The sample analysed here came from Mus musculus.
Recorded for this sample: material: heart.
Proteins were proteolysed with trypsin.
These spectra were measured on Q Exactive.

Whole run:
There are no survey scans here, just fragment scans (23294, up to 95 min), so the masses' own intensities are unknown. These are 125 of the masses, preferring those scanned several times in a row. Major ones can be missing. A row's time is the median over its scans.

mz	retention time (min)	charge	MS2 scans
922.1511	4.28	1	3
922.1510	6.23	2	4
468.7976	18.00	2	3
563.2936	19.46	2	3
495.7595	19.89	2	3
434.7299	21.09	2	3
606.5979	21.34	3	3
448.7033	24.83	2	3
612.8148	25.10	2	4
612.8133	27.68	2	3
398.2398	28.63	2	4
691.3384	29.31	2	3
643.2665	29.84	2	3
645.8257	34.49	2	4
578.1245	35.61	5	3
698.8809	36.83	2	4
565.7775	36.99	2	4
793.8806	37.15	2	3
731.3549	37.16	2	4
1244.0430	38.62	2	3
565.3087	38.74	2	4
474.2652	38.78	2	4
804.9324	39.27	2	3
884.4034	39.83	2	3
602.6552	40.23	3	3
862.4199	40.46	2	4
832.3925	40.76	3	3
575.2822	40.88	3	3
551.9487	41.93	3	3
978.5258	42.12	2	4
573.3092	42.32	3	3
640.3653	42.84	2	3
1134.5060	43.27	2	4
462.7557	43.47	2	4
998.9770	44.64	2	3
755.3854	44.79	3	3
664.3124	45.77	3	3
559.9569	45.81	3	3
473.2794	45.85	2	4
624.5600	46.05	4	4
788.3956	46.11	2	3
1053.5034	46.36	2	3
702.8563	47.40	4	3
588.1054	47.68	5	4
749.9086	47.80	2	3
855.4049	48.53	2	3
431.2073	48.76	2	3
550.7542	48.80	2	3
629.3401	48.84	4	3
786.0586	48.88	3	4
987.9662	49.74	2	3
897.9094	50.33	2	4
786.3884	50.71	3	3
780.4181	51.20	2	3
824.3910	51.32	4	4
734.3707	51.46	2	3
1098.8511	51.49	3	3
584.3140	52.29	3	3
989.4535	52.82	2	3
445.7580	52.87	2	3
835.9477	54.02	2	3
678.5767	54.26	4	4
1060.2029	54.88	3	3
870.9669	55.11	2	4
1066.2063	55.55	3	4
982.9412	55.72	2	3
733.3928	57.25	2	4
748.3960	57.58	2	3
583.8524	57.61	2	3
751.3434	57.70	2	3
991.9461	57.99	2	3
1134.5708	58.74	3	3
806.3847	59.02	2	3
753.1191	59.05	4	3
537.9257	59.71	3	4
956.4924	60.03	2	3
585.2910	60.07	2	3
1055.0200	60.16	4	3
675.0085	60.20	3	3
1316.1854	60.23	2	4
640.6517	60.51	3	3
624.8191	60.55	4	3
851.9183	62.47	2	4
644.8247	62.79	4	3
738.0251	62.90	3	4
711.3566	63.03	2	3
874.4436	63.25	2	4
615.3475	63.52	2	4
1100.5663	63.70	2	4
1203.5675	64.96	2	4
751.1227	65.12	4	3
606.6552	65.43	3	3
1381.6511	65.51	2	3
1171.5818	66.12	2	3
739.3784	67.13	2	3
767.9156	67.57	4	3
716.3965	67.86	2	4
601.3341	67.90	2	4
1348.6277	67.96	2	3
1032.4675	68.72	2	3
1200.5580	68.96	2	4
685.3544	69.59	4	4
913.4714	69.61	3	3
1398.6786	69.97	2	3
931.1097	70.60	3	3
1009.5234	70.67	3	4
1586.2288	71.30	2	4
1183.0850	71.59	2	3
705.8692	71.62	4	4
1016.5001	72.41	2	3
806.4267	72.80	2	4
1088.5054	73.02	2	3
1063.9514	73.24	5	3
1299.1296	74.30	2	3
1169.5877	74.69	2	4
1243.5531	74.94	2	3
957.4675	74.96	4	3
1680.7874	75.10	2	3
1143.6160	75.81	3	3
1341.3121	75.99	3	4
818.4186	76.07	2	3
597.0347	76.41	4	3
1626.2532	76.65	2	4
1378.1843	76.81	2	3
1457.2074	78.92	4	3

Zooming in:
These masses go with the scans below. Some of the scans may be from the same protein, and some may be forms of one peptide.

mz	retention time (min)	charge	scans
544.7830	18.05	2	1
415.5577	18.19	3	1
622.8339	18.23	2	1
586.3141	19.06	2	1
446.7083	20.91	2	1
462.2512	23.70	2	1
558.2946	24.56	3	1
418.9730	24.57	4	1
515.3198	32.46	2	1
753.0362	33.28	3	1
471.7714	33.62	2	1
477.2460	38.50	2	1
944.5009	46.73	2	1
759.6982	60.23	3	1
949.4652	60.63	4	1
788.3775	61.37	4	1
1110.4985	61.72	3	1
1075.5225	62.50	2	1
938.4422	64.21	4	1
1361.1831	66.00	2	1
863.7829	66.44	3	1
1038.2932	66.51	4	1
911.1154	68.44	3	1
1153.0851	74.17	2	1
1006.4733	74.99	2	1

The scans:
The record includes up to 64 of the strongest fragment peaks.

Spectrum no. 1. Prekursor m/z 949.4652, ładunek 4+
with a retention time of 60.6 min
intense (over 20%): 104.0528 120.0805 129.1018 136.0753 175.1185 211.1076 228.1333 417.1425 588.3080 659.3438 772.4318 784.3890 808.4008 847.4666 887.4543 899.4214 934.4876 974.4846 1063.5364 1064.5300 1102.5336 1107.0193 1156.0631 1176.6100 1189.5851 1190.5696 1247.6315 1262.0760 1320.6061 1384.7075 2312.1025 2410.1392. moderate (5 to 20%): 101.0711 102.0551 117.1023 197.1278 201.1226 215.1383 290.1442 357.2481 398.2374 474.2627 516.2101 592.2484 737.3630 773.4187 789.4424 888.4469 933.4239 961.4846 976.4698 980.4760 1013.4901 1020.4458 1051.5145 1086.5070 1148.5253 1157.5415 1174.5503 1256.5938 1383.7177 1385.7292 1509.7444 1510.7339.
Call: VQIGVVQFSHENKEEFQLNTFMSQSDIANAIDR (0.90)
Protein: Collagen alpha-6(VI) chain (Col6a6, Q8C6K9)
Peak assignments:
- 974.48: y9
- 228.13: b2
- 659.34: y6
- 120.08: Imm-F
- 887.45: y8
- 175.12: y1
- 1189.59: y11
- 772.43: y7
- 1320.61: y12
- 588.31: y5
- 1102.53: y10
- 104.05: Imm-M
- 1156.06: b20-NH3^2
- 211.11: b2-NH3
- 101.07: Imm-Q
- 474.26: y4
- 290.14: y2
- 398.24: b4
- 102.06: Imm-E

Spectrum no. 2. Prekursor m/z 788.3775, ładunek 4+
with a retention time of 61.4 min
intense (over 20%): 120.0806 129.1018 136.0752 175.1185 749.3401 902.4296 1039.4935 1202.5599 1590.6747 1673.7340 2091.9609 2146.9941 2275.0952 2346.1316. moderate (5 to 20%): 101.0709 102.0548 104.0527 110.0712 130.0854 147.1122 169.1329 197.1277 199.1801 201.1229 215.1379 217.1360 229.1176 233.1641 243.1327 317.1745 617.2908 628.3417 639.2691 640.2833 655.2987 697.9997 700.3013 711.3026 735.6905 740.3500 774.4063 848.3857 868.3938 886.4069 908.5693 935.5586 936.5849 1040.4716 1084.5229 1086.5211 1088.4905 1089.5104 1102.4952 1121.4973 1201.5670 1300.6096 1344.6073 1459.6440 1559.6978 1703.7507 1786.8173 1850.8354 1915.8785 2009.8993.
Call: VDC[Carbamidomethyl]EIEKVDLVFLMDGSNSIHPDDFQK (0.90)
Protein: Collagen alpha-6(VI) chain (Col6a6, Q8C6K9)
Peak assignments:
- 749.34: y6
- 120.08: Imm-F
- 1590.67: y14
- 1202.56: b10 isotope
- 129.10: y1-H2O
- 1201.57: b10
- 1088.49: b9
- 1459.64: y13
- 886.41: y7
- 147.11: y1
- 1344.61: y12
- 110.07: Imm-H
- 101.07: Imm-Q
- 1850.84: y16
- 1703.75: y15
- 102.05: Imm-E
- 1089.51: y19^2
- 1086.52: y9
- 130.09: y1-NH3
- 104.05: Imm-M
- 868.39: y7-H2O

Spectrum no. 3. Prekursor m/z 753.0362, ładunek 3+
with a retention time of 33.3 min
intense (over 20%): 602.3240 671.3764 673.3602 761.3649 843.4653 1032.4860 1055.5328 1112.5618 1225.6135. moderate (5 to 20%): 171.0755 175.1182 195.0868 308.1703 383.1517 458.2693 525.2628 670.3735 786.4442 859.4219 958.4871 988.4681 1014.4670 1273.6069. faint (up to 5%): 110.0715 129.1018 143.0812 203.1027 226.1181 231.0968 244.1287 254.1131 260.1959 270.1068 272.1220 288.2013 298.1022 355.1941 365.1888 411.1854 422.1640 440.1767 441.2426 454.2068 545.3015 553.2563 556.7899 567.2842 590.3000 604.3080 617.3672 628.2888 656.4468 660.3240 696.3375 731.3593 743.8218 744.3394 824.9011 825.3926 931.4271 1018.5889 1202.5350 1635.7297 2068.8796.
Call: GHIGPQGNP[Oxidation]GTP[Oxidation]GPDGLAGSP[Oxidation]GLR (0.75) / anything else (0.25)
Protein: Collagen alpha-6(VI) chain (Col6a6, Q8C6K9), if the peptide is right
Peak assignments:
- 1225.61: y13
- 673.36: y7
- 843.47: y9
- 602.32: y6
- 761.36: b8
- 1055.53: y11
- 1032.49: b11
- 1112.56: y12
- 1014.47: b11-H2O
- 195.09: b2
- 383.15: P[Oxidation]GPD internal
- 458.27: y4
- 171.08: P[Oxidation]G internal
- 958.49: y10
- 786.44: y8
- 175.12: y1
- 308.17: b3
- 545.30: y5
- 744.34: b8-NH3
- 272.12: P[Oxidation]GT internal
- 441.24: y4-NH3
- 931.43: b10
- 270.11: GPD internal
- 825.39: y18-H2O^2
- 365.19: b4
- 604.31: y13-H2O^2
- 440.18: P[Oxidation]GPDG internal
- 254.11: P[Oxidation]GT-H2O internal
- 553.26: P[Oxidation]GPDGL internal
- 590.30: b6
- 143.08: P[Oxidation]G-CO internal
- 110.07: Imm-H
- 288.20: y2
- 1202.54: b13
- 556.79: y12^2
- 226.12: PQ internal

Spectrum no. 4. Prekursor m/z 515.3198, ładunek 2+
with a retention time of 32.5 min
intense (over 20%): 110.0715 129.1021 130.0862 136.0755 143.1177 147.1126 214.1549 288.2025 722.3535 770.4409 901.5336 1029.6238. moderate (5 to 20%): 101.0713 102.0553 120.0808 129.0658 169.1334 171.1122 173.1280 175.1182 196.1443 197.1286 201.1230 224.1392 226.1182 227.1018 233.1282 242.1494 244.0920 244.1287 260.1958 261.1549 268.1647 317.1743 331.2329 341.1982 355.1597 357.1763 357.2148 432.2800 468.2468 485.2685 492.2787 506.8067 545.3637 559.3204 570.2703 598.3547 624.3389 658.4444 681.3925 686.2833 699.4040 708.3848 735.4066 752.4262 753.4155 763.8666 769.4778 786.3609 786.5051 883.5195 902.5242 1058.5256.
Call: KDQLLTAIK (0.99)
Protein: Collagen alpha-6(VI) chain (Col6a6, Q8C6K9)
Peak assignments:
- 129.10: y1-H2O
- 147.11: y1
- 1029.62: p
- 130.09: y1-NH3
- 901.53: y8
- 770.44: b7
- 214.15: QL-CO internal
- 432.28: y4
- 357.18: DQL internal
- 786.51: y7
- 244.09: DQ internal
- 260.20: y2
- 545.36: y5
- 681.39: b6-H2O
- 485.27: b4
- 598.35: b5
- 752.43: b7-H2O
- 506.81: p-NH3^2
- 658.44: y6
- 753.42: b7-NH3
- 226.12: b2-H2O
- 883.52: b8
- 244.13: b2
- 769.48: y7-NH3
- 101.07: Imm-Q
- 468.25: b4-NH3
- 331.23: y3
- 341.20: b6-H2O^2
- 227.10: b2-NH3
- 242.15: QL internal
- 699.40: b6
- 355.16: b3-NH3

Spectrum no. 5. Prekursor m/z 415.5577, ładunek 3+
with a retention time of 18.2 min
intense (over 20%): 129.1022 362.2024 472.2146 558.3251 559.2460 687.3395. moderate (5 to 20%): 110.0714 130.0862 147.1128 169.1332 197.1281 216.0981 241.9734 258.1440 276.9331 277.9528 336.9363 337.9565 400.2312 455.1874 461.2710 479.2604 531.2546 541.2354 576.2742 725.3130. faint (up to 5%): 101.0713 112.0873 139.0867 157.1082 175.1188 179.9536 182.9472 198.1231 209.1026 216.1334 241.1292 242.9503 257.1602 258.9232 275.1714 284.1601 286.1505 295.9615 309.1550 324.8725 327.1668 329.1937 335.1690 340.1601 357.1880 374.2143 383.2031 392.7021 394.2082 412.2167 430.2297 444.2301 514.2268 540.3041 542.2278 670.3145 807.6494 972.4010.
Call: READSKPVSQK (0.99)
Protein: BAG family molecular chaperone regulator 3 (Bag3, Q9JLV1)
Peak assignments:
- 129.10: y1-H2O
- 472.21: b4
- 558.33: y5
- 559.25: b5
- 362.20: y3
- 687.34: b6
- 169.13: PV-CO internal
- 147.11: y1
- 461.27: y4
- 130.09: y1-NH3
- 197.13: PV internal
- 455.19: b4-NH3
- 531.25: a5
- 541.24: b5-H2O
- 258.14: y2-NH3
- 216.10: SQ internal
- 284.16: PVS internal
- 216.13: SK internal
- 275.17: y2
- 357.19: b3
- 412.22: PVSQ internal
- 670.31: b6-NH3
- 101.07: Imm-Q
- 257.16: y2-H2O
- 335.17: b6-H2O^2
- 286.15: b2
- 198.12: SK-H2O internal
- 112.09: Imm-R-NH3
- 329.19: a3
- 392.70: b7^2
- 340.16: b3-NH3

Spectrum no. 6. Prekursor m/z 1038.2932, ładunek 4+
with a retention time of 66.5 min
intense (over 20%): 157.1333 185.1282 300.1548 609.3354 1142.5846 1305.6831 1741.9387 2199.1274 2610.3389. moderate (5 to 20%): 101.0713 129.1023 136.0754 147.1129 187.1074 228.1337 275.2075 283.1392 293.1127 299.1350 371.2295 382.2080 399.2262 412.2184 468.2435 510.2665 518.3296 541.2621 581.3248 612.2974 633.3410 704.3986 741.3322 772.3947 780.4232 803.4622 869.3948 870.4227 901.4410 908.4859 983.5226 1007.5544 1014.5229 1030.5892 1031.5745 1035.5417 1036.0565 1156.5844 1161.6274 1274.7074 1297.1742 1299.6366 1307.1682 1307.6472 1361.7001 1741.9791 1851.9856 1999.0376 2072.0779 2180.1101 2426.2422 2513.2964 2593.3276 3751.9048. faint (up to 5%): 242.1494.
Call: AIDVPGQVQVYELQPSNLEAEQPLQEIMGAVVADKDKK (0.99)
Protein: BAG family molecular chaperone regulator 3 (Bag3, Q9JLV1)
Peak assignments:
- 2610.34: y24
- 300.15: b3
- 1741.94: y16
- 2199.13: y20
- 1305.68: y24^2
- 157.13: a2
- 185.13: b2
- 609.34: PGQVQV internal
- 3751.90: y34
- 510.27: PGQVQ internal
- 371.23: a4
- 1161.63: y11
- 283.14: PGQ internal
- 1851.99: y17-H2O
- 704.40: y6
- 136.08: Imm-Y
- 187.11: y3-NH3^2
- 803.46: y7
- 1030.59: y10
- 541.26: PSNLE internal
- 399.23: b4
- 382.21: VPGQ internal
- 2513.30: y23
- 1297.17: y24-NH3^2
- 518.33: y4
- 2426.24: y22
- 1274.71: y12
- 1999.04: y18
- 1299.64: b12
- 908.49: b9
- 275.21: y2
- 299.14: PSN internal
- 412.22: PSNL internal
- 101.07: Imm-Q
- 293.11: YE internal
- 1035.54: y19^2
- 1007.55: b10
- 468.24: ELQP internal
- 228.13: QV internal
- 780.42: b8
- 581.32: y11^2
- 129.10: y1-H2O
- 2593.33: y24-NH3
- 612.30: PSNLEA internal
- 147.11: y1
- 242.15: LQ internal

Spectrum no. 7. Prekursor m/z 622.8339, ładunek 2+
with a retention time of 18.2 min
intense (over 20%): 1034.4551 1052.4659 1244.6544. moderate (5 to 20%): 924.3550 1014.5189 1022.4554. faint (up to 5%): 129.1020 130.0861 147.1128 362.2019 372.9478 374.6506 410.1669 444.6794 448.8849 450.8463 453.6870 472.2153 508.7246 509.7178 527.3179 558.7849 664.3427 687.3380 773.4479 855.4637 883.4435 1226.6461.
Same neutral mass as scan 5, in a different charge state and at about the same time. Recurring here: scan 5's b4, b6, y1 and y3.
Call: READSKPVSQK (0.90)
Protein: BAG family molecular chaperone regulator 3 (Bag3, Q9JLV1)
Peak assignments:
- 1244.65: p
- 687.34: b6
- 129.10: y1-H2O
- 472.22: b4
- 362.20: y3
- 130.09: y1-NH3
- 147.11: y1
- 773.45: y7

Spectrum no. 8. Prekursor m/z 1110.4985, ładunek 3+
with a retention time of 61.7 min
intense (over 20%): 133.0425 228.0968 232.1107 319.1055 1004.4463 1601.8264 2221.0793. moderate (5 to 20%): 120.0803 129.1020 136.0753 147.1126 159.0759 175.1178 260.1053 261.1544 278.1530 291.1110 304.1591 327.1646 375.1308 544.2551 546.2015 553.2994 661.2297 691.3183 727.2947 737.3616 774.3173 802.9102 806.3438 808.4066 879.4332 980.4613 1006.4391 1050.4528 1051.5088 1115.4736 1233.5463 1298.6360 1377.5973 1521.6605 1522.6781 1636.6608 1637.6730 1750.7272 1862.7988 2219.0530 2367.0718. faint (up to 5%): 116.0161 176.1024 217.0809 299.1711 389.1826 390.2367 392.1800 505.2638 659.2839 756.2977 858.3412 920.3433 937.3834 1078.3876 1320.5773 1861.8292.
Call: SAC[Carbamidomethyl]VDTEEADIYLLIDGSGSTQPTDFHEMK (0.99)
Protein: Collagen alpha-6(VI) chain (Col6a6, Q8C6K9)
Peak assignments:
- 1004.45: y8
- 133.04: Imm-C(cam)
- 319.11: b3
- 691.32: y5
- 327.16: TQP internal
- 136.08: Imm-Y
- 375.13: C[Carbamidomethyl]VD internal
- 1637.67: y15 isotope
- 1377.60: y12
- 159.08: b2
- 129.10: y1-H2O
- 544.26: y4
- 1115.47: y9-NH3
- 1521.66: y14
- 727.29: PTDFHE internal
- 120.08: Imm-F
- 1636.66: y15
- 1233.55: y10
- 2367.07: y21
- 147.11: y1
- 291.11: a3
- 806.34: y6
- 278.15: y2
- 389.18: y3-H2O
- 392.18: DIY internal
- 505.26: DIYL internal
- 1078.39: b10
- 390.24: IYL internal
- 1320.58: y11

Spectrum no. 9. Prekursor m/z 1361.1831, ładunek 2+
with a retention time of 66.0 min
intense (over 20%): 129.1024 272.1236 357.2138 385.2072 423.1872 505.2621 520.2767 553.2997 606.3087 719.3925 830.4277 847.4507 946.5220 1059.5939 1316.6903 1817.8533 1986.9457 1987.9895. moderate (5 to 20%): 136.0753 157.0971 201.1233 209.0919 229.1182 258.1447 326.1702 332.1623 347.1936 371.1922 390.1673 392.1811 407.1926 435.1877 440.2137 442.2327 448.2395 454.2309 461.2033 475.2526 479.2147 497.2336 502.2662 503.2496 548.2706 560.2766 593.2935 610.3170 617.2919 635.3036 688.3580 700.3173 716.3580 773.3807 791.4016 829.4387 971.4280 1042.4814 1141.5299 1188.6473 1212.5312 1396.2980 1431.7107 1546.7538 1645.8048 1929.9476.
Call: GVDIYSVGIGDVDDQELVQITGTAEK (0.99)
Protein: Collagen alpha-6(VI) chain (Col6a6, Q8C6K9)
Peak assignments:
- 606.31: y6
- 847.45: y8
- 719.39: y7
- 272.12: b3
- 946.52: y9
- 1817.85: y17
- 830.43: y8-NH3
- 505.26: y5
- 1987.99: y19
- 357.21: a4
- 1059.59: y10
- 385.21: b4
- 520.28: a5
- 1316.69: y12
- 129.10: a2
- 1546.75: y14
- 136.08: Imm-Y
- 635.30: b6
- 201.12: DI-CO internal
- 548.27: b5
- 829.44: y8-H2O
- 1188.65: y11
- 791.40: b8
- 347.19: y3
- 617.29: b6-H2O
- 157.10: b2
- 716.36: y13^2
- 773.38: b8-H2O
- 1645.80: y15
- 1431.71: y13
- 371.19: QEL internal
- 448.24: y4
- 229.12: DI internal
- 407.19: YSVG internal
- 392.18: DIY internal
- 258.14: y2-H2O
- 479.21: DIYS internal

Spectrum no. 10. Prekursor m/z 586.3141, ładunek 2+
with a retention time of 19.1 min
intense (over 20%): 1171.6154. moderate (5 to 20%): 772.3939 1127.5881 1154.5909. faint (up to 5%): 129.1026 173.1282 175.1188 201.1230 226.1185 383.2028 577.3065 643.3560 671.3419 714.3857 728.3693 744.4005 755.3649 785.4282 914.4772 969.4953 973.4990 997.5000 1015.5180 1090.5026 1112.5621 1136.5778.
Call: RTEAAAATPQR (0.99)
Protein: BAG family molecular chaperone regulator 3 (Bag3, Q9JLV1)
Peak assignments:
- 1171.62: p
- 772.39: b8
- 383.20: y3-NH3
- 175.12: y1
- 997.50: b10
- 1015.52: y10
- 785.43: y8
- 744.40: a8
- 577.31: p-H2O^2
- 671.34: b7
- 755.36: b8-NH3
- 714.39: y7
- 914.48: y9
- 643.36: y6

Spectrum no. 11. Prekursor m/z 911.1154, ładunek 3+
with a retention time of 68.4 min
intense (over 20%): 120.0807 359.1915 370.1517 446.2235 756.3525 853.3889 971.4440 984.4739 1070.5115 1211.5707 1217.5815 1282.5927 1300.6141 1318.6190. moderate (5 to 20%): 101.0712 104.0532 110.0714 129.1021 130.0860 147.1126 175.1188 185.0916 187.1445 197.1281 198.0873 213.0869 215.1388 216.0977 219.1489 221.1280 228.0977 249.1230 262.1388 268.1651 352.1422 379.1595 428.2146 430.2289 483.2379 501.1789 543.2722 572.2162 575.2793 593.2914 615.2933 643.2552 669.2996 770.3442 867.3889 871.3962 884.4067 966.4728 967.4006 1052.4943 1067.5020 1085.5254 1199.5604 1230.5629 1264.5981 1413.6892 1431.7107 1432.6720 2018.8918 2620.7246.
Call: MTHIGETTLTGSALTFVSQYFSPDK (0.99)
Protein: Collagen alpha-6(VI) chain (Col6a6, Q8C6K9)
Peak assignments:
- 971.44: y8
- 446.22: y4
- 359.19: y3
- 1070.51: y9
- 1318.62: y11
- 1217.58: y10
- 756.35: y6
- 1282.59: b13-H2O
- 120.08: Imm-F
- 1211.57: b12-H2O
- 984.47: b9
- 853.39: b8-H2O
- 1300.61: b13
- 370.15: b3
- 884.41: y7
- 593.29: y5
- 1413.69: b14
- 110.07: Imm-H
- 147.11: y1
- 871.40: b8
- 483.24: b4
- 262.14: y2
- 966.47: b9-H2O
- 216.10: SQ internal
- 867.39: y7-NH3
- 129.10: y1-H2O
- 215.14: TL internal
- 770.34: b7
- 249.12: TF internal
- 669.30: b6
- 130.09: y1-NH3
- 185.09: SP internal
- 1199.56: y10-H2O
- 575.28: y5-H2O
- 1085.53: b10
- 221.13: TF-CO internal
- 352.14: b3-H2O
- 1431.71: y12
- 101.07: Imm-Q
- 197.13: TL-H2O internal
- 198.09: SQ-H2O internal
- 213.09: PD internal
- 187.14: TL-CO internal
- 615.29: b12^2
- 104.05: Imm-M
- 543.27: b10^2
- 379.16: SQY internal
- 428.21: y4-H2O
- 1052.49: y9-H2O

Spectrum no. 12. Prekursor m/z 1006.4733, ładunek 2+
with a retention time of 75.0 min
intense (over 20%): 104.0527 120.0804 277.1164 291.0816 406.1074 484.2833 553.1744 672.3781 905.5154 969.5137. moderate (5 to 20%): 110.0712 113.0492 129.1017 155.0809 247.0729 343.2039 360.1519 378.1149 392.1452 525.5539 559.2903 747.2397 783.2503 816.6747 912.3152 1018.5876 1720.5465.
Call: EFDEDAEDRLVNEKFR (0.60) / anything else (0.40)
Protein: Septin-9 (Septin9, Q80UG5), if the peptide is right
Peak assignments:
- 905.52: y7
- 120.08: Imm-F
- 277.12: b2
- 392.15: b3

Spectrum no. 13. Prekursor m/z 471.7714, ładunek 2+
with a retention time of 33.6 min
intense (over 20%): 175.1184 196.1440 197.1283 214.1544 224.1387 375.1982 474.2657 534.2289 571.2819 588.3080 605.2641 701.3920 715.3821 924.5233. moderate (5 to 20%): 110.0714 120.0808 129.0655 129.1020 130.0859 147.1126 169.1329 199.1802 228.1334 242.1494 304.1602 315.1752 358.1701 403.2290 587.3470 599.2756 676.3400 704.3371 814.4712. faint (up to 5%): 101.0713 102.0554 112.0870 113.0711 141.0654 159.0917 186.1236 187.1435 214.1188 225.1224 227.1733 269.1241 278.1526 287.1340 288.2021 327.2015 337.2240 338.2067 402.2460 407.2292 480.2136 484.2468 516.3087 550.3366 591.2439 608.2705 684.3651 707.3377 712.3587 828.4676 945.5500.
Call: QLINVAER (0.99)
Protein: Collagen alpha-6(VI) chain (Col6a6, Q8C6K9)
Peak assignments:
- 701.39: y6
- 588.31: y5
- 175.12: y1
- 474.27: y4
- 375.20: y3
- 214.15: a2
- 224.14: b2-H2O
- 571.28: y5-NH3
- 814.47: y7
- 228.13: IN internal
- 199.18: LI-CO internal
- 358.17: y3-NH3
- 242.15: b2
- 304.16: y2
- 101.07: a1
- 186.12: NV-CO internal
- 338.21: b3-NH3
- 287.13: y2-NH3
- 225.12: b2-NH3
- 337.22: b3-H2O
- 550.34: b5-H2O
- 684.37: y6-NH3
- 327.20: INV internal
- 102.06: Imm-E
- 214.12: NV internal
- 112.09: Imm-R-NH3
- 227.17: LI internal
Another precursor seems to contribute: RFDDAVVQSDMK, charge 3, m/z 470.89; its peaks: y1 147.11, y2 278.15, y4 480.21, b4 534.23, b5 605.26, y5 608.27, b6 704.34, y6 707.34

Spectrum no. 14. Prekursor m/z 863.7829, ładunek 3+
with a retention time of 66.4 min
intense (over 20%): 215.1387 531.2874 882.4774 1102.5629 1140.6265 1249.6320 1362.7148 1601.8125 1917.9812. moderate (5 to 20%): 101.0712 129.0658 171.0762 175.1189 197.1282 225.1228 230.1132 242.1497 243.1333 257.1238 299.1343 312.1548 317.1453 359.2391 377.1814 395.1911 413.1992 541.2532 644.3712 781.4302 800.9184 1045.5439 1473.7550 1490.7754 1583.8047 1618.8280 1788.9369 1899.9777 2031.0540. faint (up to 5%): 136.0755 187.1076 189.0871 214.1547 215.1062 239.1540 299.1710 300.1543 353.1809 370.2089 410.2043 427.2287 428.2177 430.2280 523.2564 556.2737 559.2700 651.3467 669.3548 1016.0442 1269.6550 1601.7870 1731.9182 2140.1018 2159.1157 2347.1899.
Call: EISTQIEGIQQIFGYTHIGDALR (0.99)
Protein: Collagen alpha-6(VI) chain (Col6a6, Q8C6K9)
Peak assignments:
- 1249.63: y11
- 1102.56: y10
- 215.14: a2
- 1362.71: y12
- 1601.81: y14-NH3
- 882.48: y8
- 531.29: y5
- 1917.98: y17
- 1490.78: y13
- 359.24: y3
- 1618.83: y14
- 781.43: y7
- 1788.94: y16
- 243.13: b2
- 1473.76: y13-NH3
- 644.37: y6
- 1045.54: y9
- 2031.05: y18
- 1899.98: y17-H2O
- 101.07: Imm-Q
- 230.11: TQ internal
- 317.15: STQ internal
- 312.15: b3-H2O
- 175.12: y1
- 171.08: ST-H2O internal
- 257.12: QQ internal
- 225.12: b2-H2O
- 299.13: STQ-H2O internal
- 413.20: b4-H2O
- 242.15: QI internal
- 800.92: y14-H2O^2
- 299.17: GIQ internal
- 2347.19: y21
- 430.23: ISTQ internal
- 1731.92: y15
- 559.27: b5
- 300.15: IEG internal
- 189.09: ST internal
- 214.15: QI-CO internal
- 136.08: Imm-Y
- 370.21: IQQ internal
- 1016.04: y18^2
- 2159.12: y19
- 427.23: GIQQ internal

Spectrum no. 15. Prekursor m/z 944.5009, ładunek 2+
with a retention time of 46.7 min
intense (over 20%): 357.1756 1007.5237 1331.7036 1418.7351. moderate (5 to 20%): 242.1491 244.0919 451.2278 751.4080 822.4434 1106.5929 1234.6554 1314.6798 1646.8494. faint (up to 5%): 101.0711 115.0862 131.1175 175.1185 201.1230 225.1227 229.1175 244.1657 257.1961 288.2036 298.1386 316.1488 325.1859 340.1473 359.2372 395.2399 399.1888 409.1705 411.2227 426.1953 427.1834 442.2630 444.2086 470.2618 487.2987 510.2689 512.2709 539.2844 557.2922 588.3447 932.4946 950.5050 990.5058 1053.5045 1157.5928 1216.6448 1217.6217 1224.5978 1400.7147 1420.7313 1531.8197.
Call: IQDLSPQVGQAYTGAALR (0.99)
Protein: Collagen alpha-6(VI) chain (Col6a6, Q8C6K9)
Peak assignments:
- 1331.70: y13
- 1007.52: y10
- 1418.74: y14
- 357.18: b3
- 1106.59: y11
- 822.44: y8
- 242.15: b2
- 244.09: QD internal
- 751.41: y7
- 1646.85: y16
- 1314.68: y13-NH3
- 1234.66: y12
- 950.51: y9
- 588.34: y6
- 1531.82: y15
- 325.19: PQV internal
- 175.12: y1
- 444.21: QDLS internal
- 316.15: DLS internal
- 487.30: y5
- 225.12: b2-NH3
- 557.29: b5
- 1217.62: y12-NH3
- 201.12: LS internal
- 340.15: b3-NH3
- 101.07: Imm-Q
- 442.26: a4
- 1400.71: y14-H2O
- 298.14: DLS-H2O internal
- 359.24: y3
- 510.27: PQVGQ internal
- 1216.64: y12-H2O
- 932.49: y9-H2O
- 990.51: y10-NH3
- 229.12: DL internal
- 539.28: b5-H2O
- 470.26: b4
- 288.20: y2

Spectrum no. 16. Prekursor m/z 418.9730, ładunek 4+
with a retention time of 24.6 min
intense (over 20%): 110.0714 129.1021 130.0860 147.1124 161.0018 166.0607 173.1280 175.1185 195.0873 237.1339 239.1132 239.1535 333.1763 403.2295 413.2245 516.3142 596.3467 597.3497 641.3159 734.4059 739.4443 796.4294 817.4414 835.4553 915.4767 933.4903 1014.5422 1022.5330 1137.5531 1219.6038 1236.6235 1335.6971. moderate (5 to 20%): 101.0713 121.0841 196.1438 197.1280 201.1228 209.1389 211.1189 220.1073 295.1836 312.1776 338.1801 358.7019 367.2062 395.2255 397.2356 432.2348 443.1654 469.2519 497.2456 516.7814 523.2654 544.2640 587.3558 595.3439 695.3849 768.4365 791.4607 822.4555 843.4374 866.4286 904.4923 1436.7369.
Call: VHTVVDRPQPMTHR (0.99)
Protein: BAG family molecular chaperone regulator 3 (Bag3, Q9JLV1)
Peak assignments:
- 110.07: Imm-H
- 1236.62: y10
- 413.22: y3
- 175.12: y1
- 237.13: b2
- 1014.54: b9-H2O
- 1137.55: y9
- 1219.60: y10-NH3
- 1335.70: y11
- 641.32: y5
- 1022.53: y8
- 312.18: y2
- 544.26: y4
- 516.78: b9^2
- 209.14: a2
- 338.18: b3
- 904.49: b8
- 1436.74: y12
- 866.43: y7
- 497.25: DRPQ internal
- 101.07: Imm-Q

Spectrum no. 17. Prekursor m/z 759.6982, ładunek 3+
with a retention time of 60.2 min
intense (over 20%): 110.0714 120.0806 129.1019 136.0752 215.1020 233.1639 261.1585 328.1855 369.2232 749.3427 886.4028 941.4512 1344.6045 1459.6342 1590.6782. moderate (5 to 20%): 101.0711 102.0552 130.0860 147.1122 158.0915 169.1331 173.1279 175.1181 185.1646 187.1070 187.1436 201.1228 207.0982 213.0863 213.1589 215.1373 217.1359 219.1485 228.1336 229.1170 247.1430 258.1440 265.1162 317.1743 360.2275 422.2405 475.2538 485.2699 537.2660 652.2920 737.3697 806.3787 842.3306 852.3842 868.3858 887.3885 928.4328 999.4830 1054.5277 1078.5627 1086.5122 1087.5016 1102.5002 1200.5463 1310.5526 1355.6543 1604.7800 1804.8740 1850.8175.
Against scan 2, this peptide measures about 873.41 Da lighter. Shared peaks include scan 2's y1, y6, y7, y9, y12, y13, y14 and y16.
Call: VDLVFLMDGSNSIHPDDFQK (0.99)
Protein: Collagen alpha-6(VI) chain (Col6a6, Q8C6K9)
Peak assignments:
- 749.34: y6
- 328.19: b3
- 120.08: Imm-F
- 129.10: y1-H2O
- 1590.68: y14
- 1459.63: y13
- 1344.60: y12
- 215.10: b2
- 886.40: y7
- 233.16: FL-CO internal
- 110.07: Imm-H
- 261.16: FL internal
- 868.39: y7-H2O
- 147.11: y1
- 999.48: y8
- 1850.82: y16
- 1200.55: y10
- 185.16: LV-CO internal
- 101.07: Imm-Q
- 201.12: SI internal
- 258.14: y2-NH3
- 130.09: y1-NH3
- 229.12: DL internal
- 247.14: VF internal
- 852.38: y15^2
- 219.15: VF-CO internal
- 422.24: y3
- 475.25: DLVF internal
- 537.27: y4
- 173.13: SI-CO internal
- 360.23: LVF internal
- 213.16: LV internal
- 1086.51: y9
- 652.29: y5
- 928.43: b17^2
- 213.09: PD internal
- 187.11: a2

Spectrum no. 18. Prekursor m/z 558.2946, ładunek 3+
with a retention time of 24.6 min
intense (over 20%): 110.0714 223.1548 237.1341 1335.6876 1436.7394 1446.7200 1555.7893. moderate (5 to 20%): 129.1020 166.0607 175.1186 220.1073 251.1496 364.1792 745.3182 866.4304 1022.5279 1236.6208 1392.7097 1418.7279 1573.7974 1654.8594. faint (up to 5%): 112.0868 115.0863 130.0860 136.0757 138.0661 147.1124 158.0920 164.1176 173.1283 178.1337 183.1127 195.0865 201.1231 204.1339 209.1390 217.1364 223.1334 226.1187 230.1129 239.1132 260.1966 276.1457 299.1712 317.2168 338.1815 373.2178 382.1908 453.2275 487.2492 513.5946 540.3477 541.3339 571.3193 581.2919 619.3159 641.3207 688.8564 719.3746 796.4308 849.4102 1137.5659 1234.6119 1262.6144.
The same neutral mass as scan 16, in a different charge state and at about the same time. Recurring here: that scan's y1, y5, y7, y8, y9, y10, y11 and y12.
Call: VHTVVDRPQPMTHR (0.99)
Protein: BAG family molecular chaperone regulator 3 (Bag3, Q9JLV1)
Peak assignments:
- 1436.74: y12
- 110.07: Imm-H
- 1555.79: y13-H2O
- 1335.69: y11
- 237.13: b2
- 1022.53: y8
- 1418.73: y12-H2O
- 175.12: y1
- 1236.62: y10
- 866.43: y7
- 1573.80: y13
- 641.32: y5
- 209.14: a2
- 1137.57: y9
- 239.11: HT internal
- 201.12: TV internal
- 173.13: TV-CO internal
- 338.18: b3
- 158.09: y1-NH3
- 183.11: TV-H2O internal
- 226.12: PQ internal
- 112.09: Imm-R-NH3

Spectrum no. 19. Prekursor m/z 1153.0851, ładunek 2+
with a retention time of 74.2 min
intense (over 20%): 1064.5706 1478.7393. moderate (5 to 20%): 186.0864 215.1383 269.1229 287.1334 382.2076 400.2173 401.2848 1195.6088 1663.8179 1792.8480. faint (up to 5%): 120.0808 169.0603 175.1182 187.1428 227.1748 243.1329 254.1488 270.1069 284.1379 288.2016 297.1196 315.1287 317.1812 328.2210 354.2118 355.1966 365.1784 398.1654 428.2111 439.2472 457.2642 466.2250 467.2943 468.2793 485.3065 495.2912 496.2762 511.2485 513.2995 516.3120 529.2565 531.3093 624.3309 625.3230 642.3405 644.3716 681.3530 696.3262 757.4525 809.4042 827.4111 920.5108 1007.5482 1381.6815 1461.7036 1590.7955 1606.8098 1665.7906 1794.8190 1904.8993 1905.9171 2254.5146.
Call: GQTLLEGQPWMGSYLQDLLR (0.99)
Protein: Collagen alpha-6(VI) chain (Col6a6, Q8C6K9)
Peak assignments:
- 1478.74: y12
- 1064.57: y9
- 1195.61: y10
- 1792.85: y15
- 287.13: b3
- 401.28: y3
- 382.21: b4-H2O
- 269.12: b3-H2O
- 1663.82: y14
- 186.09: b2
- 400.22: b4
- 215.14: TL internal
- 175.12: y1
- 1381.68: y11
- 243.13: LE internal
- 920.51: y7
- 757.45: y6
- 642.34: b6
- 1461.70: y12-NH3
- 495.29: b5-H2O
- 496.28: b5-NH3
- 513.30: b5
- 624.33: b6-H2O
- 809.40: b8-H2O
- 644.37: y5
- 1007.55: y8
- 315.13: EGQ internal
- 485.31: a5
- 428.21: LEGQ internal
- 516.31: y4
- 187.14: TL-CO internal
- 270.11: b3-NH3
- 1606.81: y13
- 284.14: PW internal
- 457.26: TLLE internal
- 227.17: LL internal
- 328.22: TLL internal
- 169.06: b2-NH3
- 288.20: y2
- 297.12: EGQ-H2O internal
- 681.35: b7-H2O

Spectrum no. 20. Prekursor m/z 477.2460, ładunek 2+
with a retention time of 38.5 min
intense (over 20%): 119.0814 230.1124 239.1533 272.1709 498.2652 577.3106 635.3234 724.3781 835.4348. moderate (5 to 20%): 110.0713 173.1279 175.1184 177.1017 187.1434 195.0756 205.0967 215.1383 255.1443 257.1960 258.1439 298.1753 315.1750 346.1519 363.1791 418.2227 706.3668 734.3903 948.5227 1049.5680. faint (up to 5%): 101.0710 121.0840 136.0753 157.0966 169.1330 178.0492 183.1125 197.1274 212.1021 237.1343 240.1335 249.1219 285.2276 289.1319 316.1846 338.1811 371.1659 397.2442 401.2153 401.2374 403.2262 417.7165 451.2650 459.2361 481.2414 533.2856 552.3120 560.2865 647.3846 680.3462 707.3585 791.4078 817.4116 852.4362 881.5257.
Call: TQFTIGMR (0.99)
Protein: Collagen alpha-6(VI) chain (Col6a6, Q8C6K9)
Peak assignments:
- 724.38: y6
- 577.31: y5
- 230.11: b2
- 175.12: y1
- 363.18: y3
- 346.15: y3-NH3
- 706.37: y6-H2O
- 459.24: y4-NH3
- 417.72: y7-H2O^2
- 212.10: b2-H2O
- 101.07: Imm-Q
- 707.36: y6-NH3
- 852.44: y7
- 289.13: y2-NH3
- 560.29: y5-NH3

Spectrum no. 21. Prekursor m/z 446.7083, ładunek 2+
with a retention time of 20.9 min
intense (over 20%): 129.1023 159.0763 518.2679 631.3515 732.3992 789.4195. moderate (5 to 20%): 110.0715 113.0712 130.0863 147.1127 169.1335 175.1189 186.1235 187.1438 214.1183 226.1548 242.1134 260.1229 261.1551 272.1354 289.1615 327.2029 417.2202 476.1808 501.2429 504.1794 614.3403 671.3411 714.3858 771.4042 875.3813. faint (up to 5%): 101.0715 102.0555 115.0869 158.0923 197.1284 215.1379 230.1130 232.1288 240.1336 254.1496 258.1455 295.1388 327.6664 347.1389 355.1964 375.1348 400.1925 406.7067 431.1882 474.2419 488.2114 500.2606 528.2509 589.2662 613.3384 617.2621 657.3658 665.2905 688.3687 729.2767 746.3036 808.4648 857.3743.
Call: VDC[Carbamidomethyl]EIEK (0.90)
Protein: Collagen alpha-6(VI) chain (Col6a6, Q8C6K9)
Peak assignments:
- 129.10: y1-H2O
- 504.18: b4
- 130.09: y1-NH3
- 147.11: y1
- 476.18: a4
- 347.14: a3
- 102.06: Imm-E
- 617.26: b5
- 258.15: y2-H2O
- 375.13: b3
- 746.30: b6
- 589.27: a5

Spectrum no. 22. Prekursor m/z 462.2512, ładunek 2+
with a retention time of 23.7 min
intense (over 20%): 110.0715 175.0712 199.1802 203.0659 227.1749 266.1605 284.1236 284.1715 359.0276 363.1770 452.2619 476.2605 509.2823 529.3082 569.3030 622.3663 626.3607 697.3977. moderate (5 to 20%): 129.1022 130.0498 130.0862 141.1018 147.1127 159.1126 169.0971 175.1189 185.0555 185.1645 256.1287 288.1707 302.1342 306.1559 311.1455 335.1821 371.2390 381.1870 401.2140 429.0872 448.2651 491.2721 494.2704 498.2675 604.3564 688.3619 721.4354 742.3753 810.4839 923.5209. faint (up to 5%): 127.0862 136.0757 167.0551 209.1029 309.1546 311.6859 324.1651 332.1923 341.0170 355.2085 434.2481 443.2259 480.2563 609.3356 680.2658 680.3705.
Call: DSVLGPAHK (0.99)
Protein: Collagen alpha-6(VI) chain (Col6a6, Q8C6K9)
Peak assignments:
- 509.28: y5
- 622.37: y6
- 284.12: b3-H2O
- 284.17: y2
- 203.07: b2
- 452.26: y4
- 363.18: GPAH internal
- 110.07: Imm-H
- 266.16: y2-H2O
- 175.07: a2
- 129.10: y1-H2O
- 721.44: y7
- 302.13: b3
- 147.11: y1
- 141.10: PA-CO internal
- 185.06: b2-H2O
- 169.10: PA internal
- 130.09: y1-NH3
- 306.16: PAH internal
- 311.69: y6^2
- 209.10: AH internal
- 355.21: y3
- 434.25: y4-H2O

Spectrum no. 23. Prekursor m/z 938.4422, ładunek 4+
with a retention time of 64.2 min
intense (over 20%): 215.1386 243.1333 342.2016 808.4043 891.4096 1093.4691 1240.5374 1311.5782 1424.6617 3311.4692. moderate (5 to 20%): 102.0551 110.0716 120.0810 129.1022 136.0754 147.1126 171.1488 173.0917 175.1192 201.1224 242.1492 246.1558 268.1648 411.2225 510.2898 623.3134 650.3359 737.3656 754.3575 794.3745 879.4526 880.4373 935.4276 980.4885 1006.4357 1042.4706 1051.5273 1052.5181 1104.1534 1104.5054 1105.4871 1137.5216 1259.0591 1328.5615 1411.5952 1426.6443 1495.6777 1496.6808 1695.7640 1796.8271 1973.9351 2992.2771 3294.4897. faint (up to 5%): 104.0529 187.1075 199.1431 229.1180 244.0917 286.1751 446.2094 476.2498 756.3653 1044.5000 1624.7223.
Call: LEVVSVLQNDHPMGGNTYTAEALAFSDHMFTEAR (0.99)
Protein: Collagen alpha-6(VI) chain (Col6a6, Q8C6K9)
Peak assignments:
- 243.13: b2
- 1311.58: y11
- 1240.54: y10
- 1093.47: y9
- 215.14: a2
- 891.41: y7
- 342.20: b3
- 1424.66: y12
- 1259.06: y23^2
- 136.08: Imm-Y
- 120.08: Imm-F
- 246.16: y2
- 1006.44: y8
- 1496.68: y13 isotope
- 623.31: y5
- 171.15: VV-CO internal
- 1495.68: y13
- 1796.83: y16
- 754.36: y6
- 175.12: y1
- 102.06: Imm-E
- 510.29: b5-H2O
- 1695.76: y15
- 110.07: Imm-H
- 201.12: EV-CO internal
- 173.09: TA internal
- 268.16: VVS-H2O internal
- 1104.15: y30^3
- 242.15: LQ internal
- 229.12: EV internal
- 187.11: VS internal
- 199.14: VV internal
- 476.25: y4
- 1624.72: y14
- 446.21: y7^2
- 104.05: Imm-M
- 286.18: VVS internal

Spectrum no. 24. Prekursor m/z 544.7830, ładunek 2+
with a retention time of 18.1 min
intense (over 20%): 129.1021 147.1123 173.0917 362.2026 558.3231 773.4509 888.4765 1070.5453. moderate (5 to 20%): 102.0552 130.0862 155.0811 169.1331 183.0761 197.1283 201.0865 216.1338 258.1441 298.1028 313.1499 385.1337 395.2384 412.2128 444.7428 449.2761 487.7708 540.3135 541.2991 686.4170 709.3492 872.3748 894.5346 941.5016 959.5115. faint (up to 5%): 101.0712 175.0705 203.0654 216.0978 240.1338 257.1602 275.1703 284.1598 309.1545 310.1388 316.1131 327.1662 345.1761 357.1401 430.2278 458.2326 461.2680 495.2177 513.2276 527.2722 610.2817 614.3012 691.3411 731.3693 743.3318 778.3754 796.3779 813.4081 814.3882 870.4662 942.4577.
Against scan 5, this peptide measures about 156.10 Da lighter. The peaks in common include scan 5's y1, y2, y3, y4 and y5. Shifted by that mass: scan 5's b3 to 201.09 (b2 here), b4 to 316.11 (b3 here).
Call: EADSKPVSQK (0.99)
Protein: BAG family molecular chaperone regulator 3 (Bag3, Q9JLV1)
Peak assignments:
- 558.32: y5
- 129.10: y1-H2O
- 773.45: y7
- 888.48: y8
- 362.20: y3
- 147.11: y1
- 173.09: a2
- 959.51: y9
- 183.08: b2-H2O
- 216.13: SK internal
- 130.09: y1-NH3
- 686.42: y6
- 298.10: b3-H2O
- 541.30: y5-NH3
- 102.06: a1
- 540.31: y5-H2O
- 258.14: y2-NH3
- 709.35: b7-H2O
- 385.13: b4-H2O
- 197.13: PV internal
- 444.74: y8^2
- 169.13: PV-CO internal
- 201.09: b2
- 941.50: y9-H2O
- 257.16: y2-H2O
- 284.16: PVS internal
- 216.10: SQ internal
- 942.46: b9
- 275.17: y2
- 461.27: y4
- 175.07: DS-CO internal
- 814.39: b8
- 203.07: DS internal
- 101.07: Imm-Q
- 796.38: b8-H2O
- 870.47: y8-H2O
- 316.11: b3
- 610.28: b6-H2O
- 513.23: b5-H2O
- 345.18: y3-NH3

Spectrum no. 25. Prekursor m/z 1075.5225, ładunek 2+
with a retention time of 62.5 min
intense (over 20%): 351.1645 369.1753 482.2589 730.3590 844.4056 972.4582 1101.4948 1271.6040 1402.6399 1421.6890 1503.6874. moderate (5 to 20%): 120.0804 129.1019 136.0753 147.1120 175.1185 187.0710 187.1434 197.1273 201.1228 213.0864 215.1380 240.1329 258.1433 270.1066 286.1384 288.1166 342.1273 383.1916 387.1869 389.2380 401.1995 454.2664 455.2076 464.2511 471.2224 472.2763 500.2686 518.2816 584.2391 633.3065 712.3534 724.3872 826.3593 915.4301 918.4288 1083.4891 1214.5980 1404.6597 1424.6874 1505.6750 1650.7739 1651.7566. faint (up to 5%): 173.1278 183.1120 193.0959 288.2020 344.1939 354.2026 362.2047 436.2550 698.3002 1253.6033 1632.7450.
Call: EGVTIFTMGIEGANPDELEK (0.99)
Protein: Collagen alpha-6(VI) chain (Col6a6, Q8C6K9)
Peak assignments:
- 730.36: y6
- 1271.60: y12
- 972.46: y9
- 369.18: b4-H2O
- 1101.49: y10
- 1503.69: y14
- 1402.64: y13
- 844.41: y7
- 482.26: b5-H2O
- 1650.77: y15
- 518.28: y4
- 387.19: b4
- 258.14: a3
- 215.14: TI internal
- 1214.60: y11
- 500.27: b5
- 915.43: y8
- 187.14: TI-CO internal
- 120.08: Imm-F
- 342.13: PDE internal
- 712.35: y6-H2O
- 187.07: b2
- 389.24: y3
- 1083.49: y10-H2O
- 286.14: b3
- 129.10: y1-H2O
- 472.28: a5
- 147.11: y1
- 201.12: VT internal
- 633.31: y5
- 197.13: TI-H2O internal
- 213.09: PD internal
- 918.43: b9-H2O
- 362.20: TIF internal
- 183.11: VT-H2O internal
- 1632.75: b16
- 1253.60: y12-H2O
- 344.19: TIF-H2O internal
- 173.13: VT-CO internal

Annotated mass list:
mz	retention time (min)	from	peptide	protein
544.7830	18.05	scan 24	EADSKPVSQK	Bag3
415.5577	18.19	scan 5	READSKPVSQK	Bag3
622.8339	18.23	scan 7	READSKPVSQK	Bag3
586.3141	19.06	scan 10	RTEAAAATPQR	Bag3
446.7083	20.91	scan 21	VDC[Carbamidomethyl]EIEK	Col6a6
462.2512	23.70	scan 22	DSVLGPAHK	Col6a6
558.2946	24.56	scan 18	VHTVVDRPQPMTHR	Bag3
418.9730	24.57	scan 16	VHTVVDRPQPMTHR	Bag3
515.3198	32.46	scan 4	KDQLLTAIK	Col6a6
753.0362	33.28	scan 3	GHIGPQGNP[Oxidation]GTP[Oxidation]GPDGLAGSP[Oxidation]GLR (uncertain)	Col6a6, if the peptide is right
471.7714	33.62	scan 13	QLINVAER	Col6a6
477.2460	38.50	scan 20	TQFTIGMR	Col6a6
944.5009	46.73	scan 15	IQDLSPQVGQAYTGAALR	Col6a6
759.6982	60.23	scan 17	VDLVFLMDGSNSIHPDDFQK	Col6a6
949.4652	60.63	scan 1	VQIGVVQFSHENKEEFQLNTFMSQSDIANAIDR	Col6a6
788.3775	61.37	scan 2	VDC[Carbamidomethyl]EIEKVDLVFLMDGSNSIHPDDFQK	Col6a6
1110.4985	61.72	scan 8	SAC[Carbamidomethyl]VDTEEADIYLLIDGSGSTQPTDFHEMK	Col6a6
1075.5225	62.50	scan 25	EGVTIFTMGIEGANPDELEK	Col6a6
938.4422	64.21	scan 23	LEVVSVLQNDHPMGGNTYTAEALAFSDHMFTEAR	Col6a6
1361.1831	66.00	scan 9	GVDIYSVGIGDVDDQELVQITGTAEK	Col6a6
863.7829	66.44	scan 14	EISTQIEGIQQIFGYTHIGDALR	Col6a6
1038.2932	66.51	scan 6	AIDVPGQVQVYELQPSNLEAEQPLQEIMGAVVADKDKK	Bag3
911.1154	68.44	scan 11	MTHIGETTLTGSALTFVSQYFSPDK	Col6a6
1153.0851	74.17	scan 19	GQTLLEGQPWMGSYLQDLLR	Col6a6
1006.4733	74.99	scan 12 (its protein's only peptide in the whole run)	EFDEDAEDRLVNEKFR (uncertain)	Septin9, if the peptide is right (rests on one peptide)

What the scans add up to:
- Scans 1, 2, 4, 8, 9, 11, 13, 14, 15, 17, 19, 20, 21, 22, 23 and 25: 16 peptides of Collagen alpha-6(VI) chain (Col6a6, Q8C6K9). These scans cover residues 295-312, 357-376, 426-455, 550-558, 658-715, 869-902, 991-1017, 1061-1083, 1128-1153, 1199-1218, 1357-1364, 1373-1380 and 1820-1828 of its 2265 residues. Scan 3 may belong here too.
- Scans 5, 6, 7, 10, 16, 18 and 24: 5 peptides of BAG family molecular chaperone regulator 3 (Bag3, Q9JLV1). These scans cover residues 125-135, 301-314, 349-359 and 503-540 of its 577 residues.